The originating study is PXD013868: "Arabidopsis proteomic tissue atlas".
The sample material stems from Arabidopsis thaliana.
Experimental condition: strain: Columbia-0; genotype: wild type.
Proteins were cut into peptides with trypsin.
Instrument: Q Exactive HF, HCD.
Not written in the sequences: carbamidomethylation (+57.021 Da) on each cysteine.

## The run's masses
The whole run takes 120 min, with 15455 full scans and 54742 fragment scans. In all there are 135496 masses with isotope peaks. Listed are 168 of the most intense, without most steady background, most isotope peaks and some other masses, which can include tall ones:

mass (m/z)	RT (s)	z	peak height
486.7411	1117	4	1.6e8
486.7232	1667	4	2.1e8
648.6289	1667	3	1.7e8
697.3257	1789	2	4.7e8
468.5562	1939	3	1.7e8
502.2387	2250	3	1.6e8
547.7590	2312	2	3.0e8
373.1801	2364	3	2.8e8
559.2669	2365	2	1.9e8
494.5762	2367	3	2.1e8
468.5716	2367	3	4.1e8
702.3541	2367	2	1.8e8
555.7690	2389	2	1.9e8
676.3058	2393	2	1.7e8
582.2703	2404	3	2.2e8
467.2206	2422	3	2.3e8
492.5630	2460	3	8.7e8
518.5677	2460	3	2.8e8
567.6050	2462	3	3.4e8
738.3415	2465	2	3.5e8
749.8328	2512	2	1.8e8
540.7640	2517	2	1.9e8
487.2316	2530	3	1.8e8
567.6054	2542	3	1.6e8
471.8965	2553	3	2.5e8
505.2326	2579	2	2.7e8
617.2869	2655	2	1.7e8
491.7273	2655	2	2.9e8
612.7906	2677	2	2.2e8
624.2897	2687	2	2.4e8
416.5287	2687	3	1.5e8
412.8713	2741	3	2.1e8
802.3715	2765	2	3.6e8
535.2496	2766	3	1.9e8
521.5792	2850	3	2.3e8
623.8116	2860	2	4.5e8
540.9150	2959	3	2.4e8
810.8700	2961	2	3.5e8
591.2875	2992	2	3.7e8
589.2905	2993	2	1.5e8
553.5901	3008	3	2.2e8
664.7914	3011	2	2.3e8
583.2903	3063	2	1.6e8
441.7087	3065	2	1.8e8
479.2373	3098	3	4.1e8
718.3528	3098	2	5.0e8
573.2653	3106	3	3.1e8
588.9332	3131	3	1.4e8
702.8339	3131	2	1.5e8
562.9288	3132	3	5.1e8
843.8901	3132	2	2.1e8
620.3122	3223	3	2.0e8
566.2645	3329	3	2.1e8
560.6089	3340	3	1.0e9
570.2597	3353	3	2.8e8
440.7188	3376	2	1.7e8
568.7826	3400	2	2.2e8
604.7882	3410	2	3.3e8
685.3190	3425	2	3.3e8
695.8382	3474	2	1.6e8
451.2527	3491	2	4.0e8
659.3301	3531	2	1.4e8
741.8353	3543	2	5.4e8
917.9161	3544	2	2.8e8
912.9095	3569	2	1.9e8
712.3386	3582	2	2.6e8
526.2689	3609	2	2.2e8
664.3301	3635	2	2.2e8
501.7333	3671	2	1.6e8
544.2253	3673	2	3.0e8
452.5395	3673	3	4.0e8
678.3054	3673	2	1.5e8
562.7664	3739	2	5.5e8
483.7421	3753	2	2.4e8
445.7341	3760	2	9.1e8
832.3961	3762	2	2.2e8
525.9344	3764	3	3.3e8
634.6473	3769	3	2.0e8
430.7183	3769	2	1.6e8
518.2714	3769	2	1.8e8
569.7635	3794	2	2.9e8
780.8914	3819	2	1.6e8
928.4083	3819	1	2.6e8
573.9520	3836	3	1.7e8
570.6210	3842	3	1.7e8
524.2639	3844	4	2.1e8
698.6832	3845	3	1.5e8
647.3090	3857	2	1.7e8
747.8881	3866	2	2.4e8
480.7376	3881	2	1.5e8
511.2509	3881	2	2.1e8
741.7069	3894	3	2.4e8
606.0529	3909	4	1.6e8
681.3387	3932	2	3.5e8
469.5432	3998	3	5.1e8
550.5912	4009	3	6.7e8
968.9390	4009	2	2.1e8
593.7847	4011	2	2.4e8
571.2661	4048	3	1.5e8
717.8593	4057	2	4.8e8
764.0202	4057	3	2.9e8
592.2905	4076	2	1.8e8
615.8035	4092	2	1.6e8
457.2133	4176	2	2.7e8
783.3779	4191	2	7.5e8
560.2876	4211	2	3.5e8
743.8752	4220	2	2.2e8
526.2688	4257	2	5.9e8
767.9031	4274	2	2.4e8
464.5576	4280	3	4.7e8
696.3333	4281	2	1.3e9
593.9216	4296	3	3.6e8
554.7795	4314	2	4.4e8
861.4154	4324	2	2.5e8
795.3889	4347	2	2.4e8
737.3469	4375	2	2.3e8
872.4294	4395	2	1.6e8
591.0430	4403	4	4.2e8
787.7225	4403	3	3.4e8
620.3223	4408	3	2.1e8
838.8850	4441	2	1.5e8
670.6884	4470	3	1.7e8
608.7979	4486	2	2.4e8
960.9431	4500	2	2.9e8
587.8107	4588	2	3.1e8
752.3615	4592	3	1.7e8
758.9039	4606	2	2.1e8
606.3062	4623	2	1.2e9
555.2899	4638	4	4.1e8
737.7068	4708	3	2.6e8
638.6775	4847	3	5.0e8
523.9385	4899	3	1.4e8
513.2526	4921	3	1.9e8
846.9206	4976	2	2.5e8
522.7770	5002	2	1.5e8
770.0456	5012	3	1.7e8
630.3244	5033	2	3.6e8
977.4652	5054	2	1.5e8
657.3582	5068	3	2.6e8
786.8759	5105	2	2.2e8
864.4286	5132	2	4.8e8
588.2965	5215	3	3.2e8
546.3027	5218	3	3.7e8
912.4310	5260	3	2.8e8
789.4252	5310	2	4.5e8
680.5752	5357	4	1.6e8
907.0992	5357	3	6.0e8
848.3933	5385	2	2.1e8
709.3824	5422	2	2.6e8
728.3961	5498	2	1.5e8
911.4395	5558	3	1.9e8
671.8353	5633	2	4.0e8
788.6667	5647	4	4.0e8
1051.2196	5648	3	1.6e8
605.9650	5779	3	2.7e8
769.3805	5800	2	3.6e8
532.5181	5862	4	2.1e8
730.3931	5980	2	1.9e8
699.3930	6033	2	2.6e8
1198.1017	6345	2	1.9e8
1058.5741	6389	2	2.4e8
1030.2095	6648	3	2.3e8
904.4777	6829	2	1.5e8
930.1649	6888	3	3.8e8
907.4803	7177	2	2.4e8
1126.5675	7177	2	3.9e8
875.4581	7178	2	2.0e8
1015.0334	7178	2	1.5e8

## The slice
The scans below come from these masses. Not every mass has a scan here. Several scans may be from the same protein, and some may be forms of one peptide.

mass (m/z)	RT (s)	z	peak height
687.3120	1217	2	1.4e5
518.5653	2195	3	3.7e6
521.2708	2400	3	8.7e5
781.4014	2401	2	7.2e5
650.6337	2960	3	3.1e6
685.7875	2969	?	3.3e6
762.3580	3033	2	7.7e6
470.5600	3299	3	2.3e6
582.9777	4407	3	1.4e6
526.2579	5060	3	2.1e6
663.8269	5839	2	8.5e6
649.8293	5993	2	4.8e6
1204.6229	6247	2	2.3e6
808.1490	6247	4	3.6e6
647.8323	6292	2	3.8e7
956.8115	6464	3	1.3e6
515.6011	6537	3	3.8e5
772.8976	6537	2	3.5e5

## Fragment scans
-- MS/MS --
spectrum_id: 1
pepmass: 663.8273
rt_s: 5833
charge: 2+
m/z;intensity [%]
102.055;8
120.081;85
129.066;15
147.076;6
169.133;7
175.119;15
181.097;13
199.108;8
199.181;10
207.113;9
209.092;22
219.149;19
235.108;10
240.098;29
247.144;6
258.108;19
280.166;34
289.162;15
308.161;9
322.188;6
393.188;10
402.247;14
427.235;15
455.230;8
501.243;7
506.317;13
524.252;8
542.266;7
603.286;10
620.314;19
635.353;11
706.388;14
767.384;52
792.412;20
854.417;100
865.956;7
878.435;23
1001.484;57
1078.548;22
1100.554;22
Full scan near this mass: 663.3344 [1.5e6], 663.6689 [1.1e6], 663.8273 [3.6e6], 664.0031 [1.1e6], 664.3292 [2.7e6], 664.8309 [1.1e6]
Matched peaks:
* 102.055 = a1
* 120.081 = immonium F
* 175.119 = y1
* 199.108 = a2
* 207.113 = int FS-CO
* 209.092 = b2-H2O
* 219.149 = int VF-CO
* 235.108 = int FS
* 247.144 = int VF
* 289.162 = y2
* 308.161 = b3-H2O
* 402.247 = y3
* 455.230 = b4-H2O
* 501.243 = y7^2
* 542.266 = b5-H2O
* 603.286 = y4-NH3
* 620.314 = y4
* 767.384 = y5
* 854.417 = y6
* 1001.484 = y7
* 1100.554 = y8
Peptide call: EPVFSFW(+31.99)LNR
Conf.: fairly high
Close rivals: none
From: Aspartic proteinase A1 (APA1, O65390)

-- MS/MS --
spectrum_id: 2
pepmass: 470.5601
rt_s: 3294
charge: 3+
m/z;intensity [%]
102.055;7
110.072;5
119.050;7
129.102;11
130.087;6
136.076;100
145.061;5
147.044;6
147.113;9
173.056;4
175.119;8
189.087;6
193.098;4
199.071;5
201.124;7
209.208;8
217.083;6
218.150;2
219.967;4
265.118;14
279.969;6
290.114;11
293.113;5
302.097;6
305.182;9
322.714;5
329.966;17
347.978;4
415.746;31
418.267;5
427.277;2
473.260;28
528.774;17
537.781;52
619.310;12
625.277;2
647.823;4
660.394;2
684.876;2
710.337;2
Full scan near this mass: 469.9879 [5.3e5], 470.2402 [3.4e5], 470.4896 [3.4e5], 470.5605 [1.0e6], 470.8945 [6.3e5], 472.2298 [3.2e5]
Matched peaks:
* 102.055 = immonium E
* 136.076 = immonium Y
* 145.061 = a2
* 173.056 = b2
* 175.119 = y1
* 189.087 = int ES-CO
* 199.071 = int ES-H2O
* 201.124 = int SI
* 217.083 = int ES
* 265.118 = int YE-CO
* 293.113 = int YE
* 302.097 = int EDG
* 322.714 = y5^2
* 415.746 = y7^2
* 427.277 = y3-NH3
* 473.260 = y8^2
* 528.774 = y9-H2O^2
* 537.781 = y9^2
* 619.310 = y10^2
* 647.823 = y11^2
Peptide call: DGYEDGESILRR
Conf.: high
Close rivals: none
From: Putative rRNA methyltransferase (AT9943_LOCUS16665, A0A7G2F2G4)

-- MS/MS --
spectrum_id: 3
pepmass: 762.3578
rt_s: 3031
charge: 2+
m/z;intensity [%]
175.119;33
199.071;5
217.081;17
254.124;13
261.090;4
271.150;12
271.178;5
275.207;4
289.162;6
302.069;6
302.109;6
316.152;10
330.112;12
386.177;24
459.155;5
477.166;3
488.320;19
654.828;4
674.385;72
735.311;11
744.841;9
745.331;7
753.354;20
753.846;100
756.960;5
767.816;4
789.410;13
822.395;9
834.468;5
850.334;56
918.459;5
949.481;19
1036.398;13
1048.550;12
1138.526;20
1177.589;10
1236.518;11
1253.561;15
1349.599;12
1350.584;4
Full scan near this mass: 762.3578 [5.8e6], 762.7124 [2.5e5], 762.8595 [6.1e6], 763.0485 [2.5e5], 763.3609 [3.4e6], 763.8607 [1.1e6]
Matched peaks:
* 175.119 = y1
* 254.124 = b2-NH3
* 271.150 = b2
* 271.178 = y2-NH3
* 386.177 = b3
* 488.320 = y4
* 674.385 = y6
* 735.311 = b6
* 753.354 = precursor-H2O^2
* 753.846 = precursor-NH3^2
* 789.410 = y7
* 850.334 = b7
* 918.459 = y8
* 1036.398 = b9
* 1138.526 = y10
* 1236.518 = b11
* 1253.561 = y11
* 1349.599 = b12
Peptide call: NRDGYEDGESILR
Conf.: high
Close rivals: none
From: Putative rRNA methyltransferase (AT9943_LOCUS16665, A0A7G2F2G4)
Looks chimeric with: ESMEVDTSELEKK [z=2] - b2 217.081, y2 275.207, b4 477.166, y8 949.481, y9 1048.550, y10 1177.589

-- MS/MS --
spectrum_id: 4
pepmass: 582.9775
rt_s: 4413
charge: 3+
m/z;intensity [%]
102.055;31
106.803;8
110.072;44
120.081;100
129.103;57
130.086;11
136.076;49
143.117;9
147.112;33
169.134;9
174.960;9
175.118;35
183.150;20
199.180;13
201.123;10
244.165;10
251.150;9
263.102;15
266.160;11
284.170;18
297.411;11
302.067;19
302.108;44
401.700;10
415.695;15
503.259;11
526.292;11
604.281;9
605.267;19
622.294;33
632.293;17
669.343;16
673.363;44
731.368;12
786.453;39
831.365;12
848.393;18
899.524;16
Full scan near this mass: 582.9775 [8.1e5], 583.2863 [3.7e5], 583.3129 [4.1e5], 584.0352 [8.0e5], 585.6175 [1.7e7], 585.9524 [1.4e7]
Matched peaks:
* 102.055 = immonium E
* 110.072 = immonium H
* 120.081 = immonium F
* 129.103 = y1-H2O
* 130.086 = y1-NH3
* 147.112 = y1
* 251.150 = int IH
* 266.160 = y2-H2O
* 284.170 = y2
* 415.695 = b7-H2O^2
* 526.292 = y4
* 604.281 = b5-H2O
* 605.267 = b5-NH3
* 622.294 = b5
* 673.363 = y5
* 786.453 = y6
* 831.365 = b7-NH3
* 848.393 = b7
* 899.524 = y7
Peptide call: QIHENPELLFELHK
Conf.: high
Close rivals: none
From: IAA-amino acid hydrolase ILR1-like 3 (ILL3, O81641)

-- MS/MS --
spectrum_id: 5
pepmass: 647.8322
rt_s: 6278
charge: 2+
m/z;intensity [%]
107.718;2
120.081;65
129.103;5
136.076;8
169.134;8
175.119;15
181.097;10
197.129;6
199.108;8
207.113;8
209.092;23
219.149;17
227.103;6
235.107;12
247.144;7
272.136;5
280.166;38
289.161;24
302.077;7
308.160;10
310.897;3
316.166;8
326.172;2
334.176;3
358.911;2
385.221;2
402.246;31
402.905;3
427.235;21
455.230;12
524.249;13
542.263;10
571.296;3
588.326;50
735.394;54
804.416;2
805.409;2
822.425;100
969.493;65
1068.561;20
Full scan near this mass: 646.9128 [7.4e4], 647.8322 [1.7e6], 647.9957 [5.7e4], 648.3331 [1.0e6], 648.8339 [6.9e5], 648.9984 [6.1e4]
Relative to scan 1, this peptide measures about 31.99 Da lighter. The peaks in common include scan 1's y1, y2 and y3. Shifted by that mass: scan 1's y4 to 588.326, y5 to 735.394, y6 to 822.425, y7 to 969.493, y8 to 1068.561.
Matched peaks:
* 120.081 = immonium F
* 169.134 = int PV-CO
* 175.119 = y1
* 197.129 = int PV
* 199.108 = a2
* 207.113 = int FS-CO
* 209.092 = b2-H2O
* 219.149 = int VF-CO
* 227.103 = b2
* 235.107 = int FS
* 247.144 = int VF
* 272.136 = y2-NH3
* 289.161 = y2
* 308.160 = b3-H2O
* 316.166 = int VFS-H2O
* 326.172 = b3
* 334.176 = int VFS
* 385.221 = y3-NH3
* 402.246 = y3
* 455.230 = b4-H2O
* 542.263 = b5-H2O
* 571.296 = y4-NH3
* 588.326 = y4
* 735.394 = y5
* 804.416 = y6-H2O
* 822.425 = y6
* 969.493 = y7
* 1068.561 = y8
Peptide call: EPVFSFWLNR
Conf.: high
Close rivals: none
From: Aspartic proteinase A1 (APA1, O65390)

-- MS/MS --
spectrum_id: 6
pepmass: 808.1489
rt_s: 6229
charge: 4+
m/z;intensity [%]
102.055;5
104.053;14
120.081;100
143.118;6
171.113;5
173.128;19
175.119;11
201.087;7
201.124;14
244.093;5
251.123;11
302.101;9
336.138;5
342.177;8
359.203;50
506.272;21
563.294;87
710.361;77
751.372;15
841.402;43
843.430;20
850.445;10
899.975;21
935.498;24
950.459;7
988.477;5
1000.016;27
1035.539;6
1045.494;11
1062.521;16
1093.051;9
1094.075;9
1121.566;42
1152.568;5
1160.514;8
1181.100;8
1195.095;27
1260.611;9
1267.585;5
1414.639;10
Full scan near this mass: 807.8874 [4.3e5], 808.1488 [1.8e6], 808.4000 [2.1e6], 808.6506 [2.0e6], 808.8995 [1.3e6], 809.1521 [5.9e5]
Matched peaks:
* 102.055 = immonium E
* 104.053 = immonium M
* 120.081 = immonium F
* 143.118 = a2
* 171.113 = b2
* 175.119 = y1
* 201.087 = int AE
* 244.093 = int ADG
* 336.138 = int GFM
* 342.177 = y3-NH3
* 359.203 = y3
* 506.272 = y4
* 563.294 = y5
* 710.361 = y6
* 751.372 = b7
* 841.402 = y7
* 843.430 = b15^2
* 850.445 = b8
* 899.975 = b16^2
* 935.498 = b17^2
* 988.477 = y8
* 1000.016 = b18^2
* 1035.539 = b19^2
* 1045.494 = y9
* 1062.521 = b10
* 1093.051 = b20^2
* 1121.566 = b21^2
* 1160.514 = y10
* 1195.095 = b22^2
* 1260.611 = b23^2
Peptide call: AVPRPDDVPDIRPEQLAEADGFMFGFPSR
Conf.: high
Close rivals: none
From: Probable NAD(P)H dehydrogenase (quinone) FQR1-like 3 (At5g58800, Q9LUX9)

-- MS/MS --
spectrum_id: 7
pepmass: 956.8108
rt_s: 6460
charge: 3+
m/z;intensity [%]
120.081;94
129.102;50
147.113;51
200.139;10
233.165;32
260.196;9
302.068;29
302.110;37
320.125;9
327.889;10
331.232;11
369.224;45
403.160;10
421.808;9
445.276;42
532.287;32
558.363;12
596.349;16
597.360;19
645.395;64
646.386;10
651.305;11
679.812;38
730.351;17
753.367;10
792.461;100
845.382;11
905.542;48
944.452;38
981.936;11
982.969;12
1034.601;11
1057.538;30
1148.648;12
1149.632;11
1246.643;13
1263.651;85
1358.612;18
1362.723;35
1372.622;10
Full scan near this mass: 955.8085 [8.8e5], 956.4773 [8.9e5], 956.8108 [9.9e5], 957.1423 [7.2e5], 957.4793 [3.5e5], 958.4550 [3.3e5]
Matched peaks:
* 120.081 = immonium F
* 129.102 = y1-H2O
* 147.113 = y1
* 200.139 = b2
* 260.196 = y2
* 320.125 = int DGF
* 331.232 = y3
* 445.276 = y4
* 558.363 = y5
* 645.395 = y6
* 651.305 = b12^2
* 679.812 = b13^2
* 730.351 = b7
* 792.461 = y7
* 845.382 = b8
* 905.542 = y8
* 944.452 = b9
* 981.936 = b18^2
* 1034.601 = y9
* 1057.538 = b10
* 1148.648 = y10
* 1246.643 = y11-NH3
* 1263.651 = y11
* 1358.612 = b13
* 1362.723 = y12
Peptide call: KATGPQM(+15.99)DVLEDGFVDNELFSLNAIK selected as M+1
Conf.: high
Close rivals: none
From: Putative rRNA methyltransferase (AT9943_LOCUS16665, A0A7G2F2G4)

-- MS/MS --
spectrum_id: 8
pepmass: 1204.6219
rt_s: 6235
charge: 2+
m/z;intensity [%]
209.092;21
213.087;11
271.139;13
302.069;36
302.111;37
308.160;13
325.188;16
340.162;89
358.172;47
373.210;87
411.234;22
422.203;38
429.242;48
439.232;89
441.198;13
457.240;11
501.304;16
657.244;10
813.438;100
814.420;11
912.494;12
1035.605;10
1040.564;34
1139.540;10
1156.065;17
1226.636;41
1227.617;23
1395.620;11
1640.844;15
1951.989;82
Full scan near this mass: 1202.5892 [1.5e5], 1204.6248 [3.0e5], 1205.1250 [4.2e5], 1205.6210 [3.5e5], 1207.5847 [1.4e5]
Matched peaks:
* 213.087 = int PD
* 271.139 = b3
* 325.188 = int QVP
* 340.162 = b4-H2O
* 358.172 = b4
* 373.210 = y3
* 429.242 = a5
* 439.232 = b5-H2O
* 441.198 = int PDVE
* 457.240 = b5
* 813.438 = y7
* 912.494 = y8
* 1040.564 = y9
* 1226.636 = y10
* 1640.844 = y14
* 1951.989 = y17
Peptide call: GVNSVPDVEATLWQVPETLPEK
Conf.: fairly high
Close rivals: none
From: Probable NAD(P)H dehydrogenase (quinone) FQR1-like 3 (At5g58800, Q9LUX9)

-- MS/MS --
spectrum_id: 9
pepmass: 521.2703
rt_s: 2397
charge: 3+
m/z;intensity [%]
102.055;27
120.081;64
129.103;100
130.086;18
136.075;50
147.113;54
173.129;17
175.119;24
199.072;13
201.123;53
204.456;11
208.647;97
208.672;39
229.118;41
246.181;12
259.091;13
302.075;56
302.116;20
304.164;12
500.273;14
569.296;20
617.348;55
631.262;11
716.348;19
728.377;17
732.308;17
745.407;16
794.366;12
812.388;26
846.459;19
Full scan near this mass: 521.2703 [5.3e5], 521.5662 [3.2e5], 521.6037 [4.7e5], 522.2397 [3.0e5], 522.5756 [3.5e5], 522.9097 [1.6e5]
Matched peaks:
* 102.055 = immonium E
* 129.103 = y1-H2O
* 130.086 = y1-NH3
* 147.113 = y1
* 246.181 = y2
* 500.273 = b4
* 569.296 = b5-H2O
* 617.348 = y5
* 716.348 = b6
* 728.377 = y6-NH3
* 745.407 = y6
* 846.459 = y7
Peptide call: KLEESETQEEIVK
Conf.: high
Close rivals: none
From: F10B6.11 (Q9LQV9)

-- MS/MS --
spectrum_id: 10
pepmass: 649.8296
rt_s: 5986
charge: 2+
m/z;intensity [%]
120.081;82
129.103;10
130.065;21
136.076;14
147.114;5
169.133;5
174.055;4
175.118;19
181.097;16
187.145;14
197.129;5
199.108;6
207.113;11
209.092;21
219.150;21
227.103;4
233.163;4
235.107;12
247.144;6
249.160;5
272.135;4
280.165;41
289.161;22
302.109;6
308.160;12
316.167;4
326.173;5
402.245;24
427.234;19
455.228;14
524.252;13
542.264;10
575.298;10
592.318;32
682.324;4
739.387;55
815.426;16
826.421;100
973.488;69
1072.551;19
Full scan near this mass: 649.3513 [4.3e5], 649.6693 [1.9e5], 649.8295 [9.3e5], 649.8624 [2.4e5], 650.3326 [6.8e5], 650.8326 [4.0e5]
Compared with scan 5, this peptide measures about 3.99 Da heavier. The peaks in common include scan 5's b2, b3, y1, y2 and y3. Moved by the same mass: scan 5's y4 to 592.318, y5 to 739.387, y6 to 826.421, y7 to 973.488, y8 to 1072.551.
Matched peaks:
* 120.081 = immonium F
* 169.133 = int PV-CO
* 175.118 = y1
* 197.129 = int PV
* 199.108 = a2
* 207.113 = int FS-CO
* 209.092 = b2-H2O
* 219.150 = int VF-CO
* 227.103 = b2
* 235.107 = int FS
* 247.144 = int VF
* 272.135 = y2-NH3
* 289.161 = y2
* 308.160 = b3-H2O
* 326.173 = b3
* 402.245 = y3
* 455.228 = b4-H2O
* 542.264 = b5-H2O
* 575.298 = y4-NH3
* 592.318 = y4
* 739.387 = y5
* 826.421 = y6
* 973.488 = y7
* 1072.551 = y8
Peptide call: EPVFSFW(+3.99)LNR
Conf.: fairly high
Close rivals: none
From: Aspartic proteinase A1 (APA1, O65390)

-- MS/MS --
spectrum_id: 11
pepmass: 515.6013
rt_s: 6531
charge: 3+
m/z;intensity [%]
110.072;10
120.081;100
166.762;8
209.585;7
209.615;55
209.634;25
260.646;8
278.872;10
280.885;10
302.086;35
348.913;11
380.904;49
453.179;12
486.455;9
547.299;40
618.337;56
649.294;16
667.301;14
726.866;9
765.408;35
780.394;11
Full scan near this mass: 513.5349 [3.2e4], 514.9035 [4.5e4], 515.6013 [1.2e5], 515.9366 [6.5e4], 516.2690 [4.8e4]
Matched peaks:
* 110.072 = immonium H
* 120.081 = immonium F
* 453.179 = b4
* 547.299 = y4
* 618.337 = y5
* 649.294 = b6-H2O
* 667.301 = b6
* 765.408 = y6
* 780.394 = b7
Peptide call: HDEALTLFAQMLR
Conf.: fairly high
Close rivals: none
From: Pentatricopeptide repeat-containing protein At5g08510 (PCMP-E20, Q9FNN7)

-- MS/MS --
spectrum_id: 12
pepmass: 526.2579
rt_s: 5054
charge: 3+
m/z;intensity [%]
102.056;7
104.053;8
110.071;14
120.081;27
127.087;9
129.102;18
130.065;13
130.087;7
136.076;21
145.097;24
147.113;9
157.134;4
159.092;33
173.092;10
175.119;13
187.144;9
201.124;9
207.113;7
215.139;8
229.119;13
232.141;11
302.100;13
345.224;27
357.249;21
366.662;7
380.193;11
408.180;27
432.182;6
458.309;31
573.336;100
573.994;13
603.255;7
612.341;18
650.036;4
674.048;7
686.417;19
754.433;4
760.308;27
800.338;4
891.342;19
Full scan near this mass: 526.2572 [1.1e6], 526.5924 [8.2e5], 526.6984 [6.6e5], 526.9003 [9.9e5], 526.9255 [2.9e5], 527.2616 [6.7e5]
Matched peaks:
* 102.056 = immonium E
* 104.053 = immonium M
* 110.071 = immonium H
* 136.076 = immonium Y
* 175.119 = y1
* 201.124 = int ID-CO
* 215.139 = a2
* 229.119 = int ID
* 232.141 = y2
* 345.224 = y3
* 380.193 = b3
* 458.309 = y4
* 573.336 = y5
* 686.417 = y6
* 760.308 = b6
* 891.342 = b7
Peptide call: LEHYGCMIDLLGR
Conf.: low
Close rivals: IEHYGCMLDLIGR [low]; IEHYGCMIDLLGR [very low]
The I/L forms fit the peaks equally well.
From: Pentatricopeptide repeat-containing protein At5g08510 (PCMP-E20, Q9FNN7) (or a close relative)

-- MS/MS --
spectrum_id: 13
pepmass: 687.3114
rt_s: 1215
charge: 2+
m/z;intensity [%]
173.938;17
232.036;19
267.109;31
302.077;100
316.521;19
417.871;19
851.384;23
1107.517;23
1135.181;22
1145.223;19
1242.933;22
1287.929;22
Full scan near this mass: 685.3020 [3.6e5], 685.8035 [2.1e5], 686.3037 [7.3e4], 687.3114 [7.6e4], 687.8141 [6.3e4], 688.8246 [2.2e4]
Matched peaks:
* 267.109 = b2
* 1107.517 = y10
Peptide call: EHSTQEGSLEEK
Conf.: low
Close rivals: none
From: B box-type domain-containing protein (At2g01818, A0A178VMH7), if the peptide is right

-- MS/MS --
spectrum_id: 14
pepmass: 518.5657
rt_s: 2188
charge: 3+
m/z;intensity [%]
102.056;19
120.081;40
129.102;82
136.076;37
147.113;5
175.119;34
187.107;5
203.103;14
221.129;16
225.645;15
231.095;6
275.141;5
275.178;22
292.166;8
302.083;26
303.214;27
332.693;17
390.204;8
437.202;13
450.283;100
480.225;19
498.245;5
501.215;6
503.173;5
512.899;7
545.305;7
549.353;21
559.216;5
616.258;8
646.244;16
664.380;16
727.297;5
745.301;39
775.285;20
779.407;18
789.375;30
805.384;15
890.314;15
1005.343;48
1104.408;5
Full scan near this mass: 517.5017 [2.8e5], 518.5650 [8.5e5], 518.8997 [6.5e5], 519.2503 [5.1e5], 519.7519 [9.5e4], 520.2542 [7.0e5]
Matched peaks:
* 102.056 = immonium E
* 120.081 = immonium F
* 175.119 = y1
* 225.645 = y3^2
* 275.178 = y4^2
* 303.214 = y2
* 332.693 = y5^2
* 390.204 = y6^2
* 450.283 = y3
* 480.225 = y12^3
* 498.245 = y8^2
* 503.173 = b9^2
* 549.353 = y4
* 559.216 = b5
* 646.244 = b6
* 664.380 = y5
* 775.285 = b7
* 779.407 = y6
* 890.314 = b8
* 1005.343 = b9
* 1104.408 = b10
Peptide call: DGDRDSEDDVFKR
Conf.: high
Close rivals: none
From: Pentatricopeptide repeat-containing protein At3g04130, mitochondrial (At3g04130, Q9M8W9)

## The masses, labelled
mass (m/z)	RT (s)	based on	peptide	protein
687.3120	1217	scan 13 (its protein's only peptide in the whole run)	EHSTQEGSLEEK (uncertain)	B box-type domain-containing protein (A0A178VMH7), if the peptide is right (rests on one peptide)
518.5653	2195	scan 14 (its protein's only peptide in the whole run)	DGDRDSEDDVFKR	At3g04130 (rests on one peptide)
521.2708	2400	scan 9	KLEESETQEEIVK	F10B6.11 (Q9LQV9)
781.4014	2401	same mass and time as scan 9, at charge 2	KLEESETQEEIVK	F10B6.11 (Q9LQV9)
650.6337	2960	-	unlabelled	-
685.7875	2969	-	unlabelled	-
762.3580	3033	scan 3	NRDGYEDGESILR	Putative rRNA methyltransferase (A0A7G2F2G4)
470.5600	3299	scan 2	DGYEDGESILRR	Putative rRNA methyltransferase (A0A7G2F2G4)
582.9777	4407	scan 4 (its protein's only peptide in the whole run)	QIHENPELLFELHK	ILL3 (rests on one peptide)
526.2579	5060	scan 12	LEHYGCMIDLLGR (I or L uncertain)	PCMP-E20 (or a close relative)
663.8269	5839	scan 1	EPVFSFW(+31.99)LNR	APA1
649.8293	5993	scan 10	EPVFSFW(+3.99)LNR	APA1
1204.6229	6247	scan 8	GVNSVPDVEATLWQVPETLPEK	At5g58800
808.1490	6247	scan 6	AVPRPDDVPDIRPEQLAEADGFMFGFPSR	At5g58800
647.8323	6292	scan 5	EPVFSFWLNR	APA1
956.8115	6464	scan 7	KATGPQM(+15.99)DVLEDGFVDNELFSLNAIK selected as M+1	Putative rRNA methyltransferase (A0A7G2F2G4)
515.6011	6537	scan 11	HDEALTLFAQMLR	PCMP-E20
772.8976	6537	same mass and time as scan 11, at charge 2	HDEALTLFAQMLR	PCMP-E20

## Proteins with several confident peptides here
- Scans 2, 3 and 7: 3 peptides of Putative rRNA methyltransferase (AT9943_LOCUS16665, A0A7G2F2G4). These scans cover residues 240-253 and 403-428 of its 1516 residues.
- Scans 6 and 8: 2 peptides of Probable NAD(P)H dehydrogenase (quinone) FQR1-like 3 (At5g58800, Q9LUX9). These scans cover residues 27-48 and 55-83 of its 207 residues.
- Scans 11 and 12: 2 peptides of Pentatricopeptide repeat-containing protein At5g08510 (PCMP-E20, Q9FNN7). These scans cover residues 298-310 and 353-365 of its 511 residues. 1 of the peptides could also come from a close relative.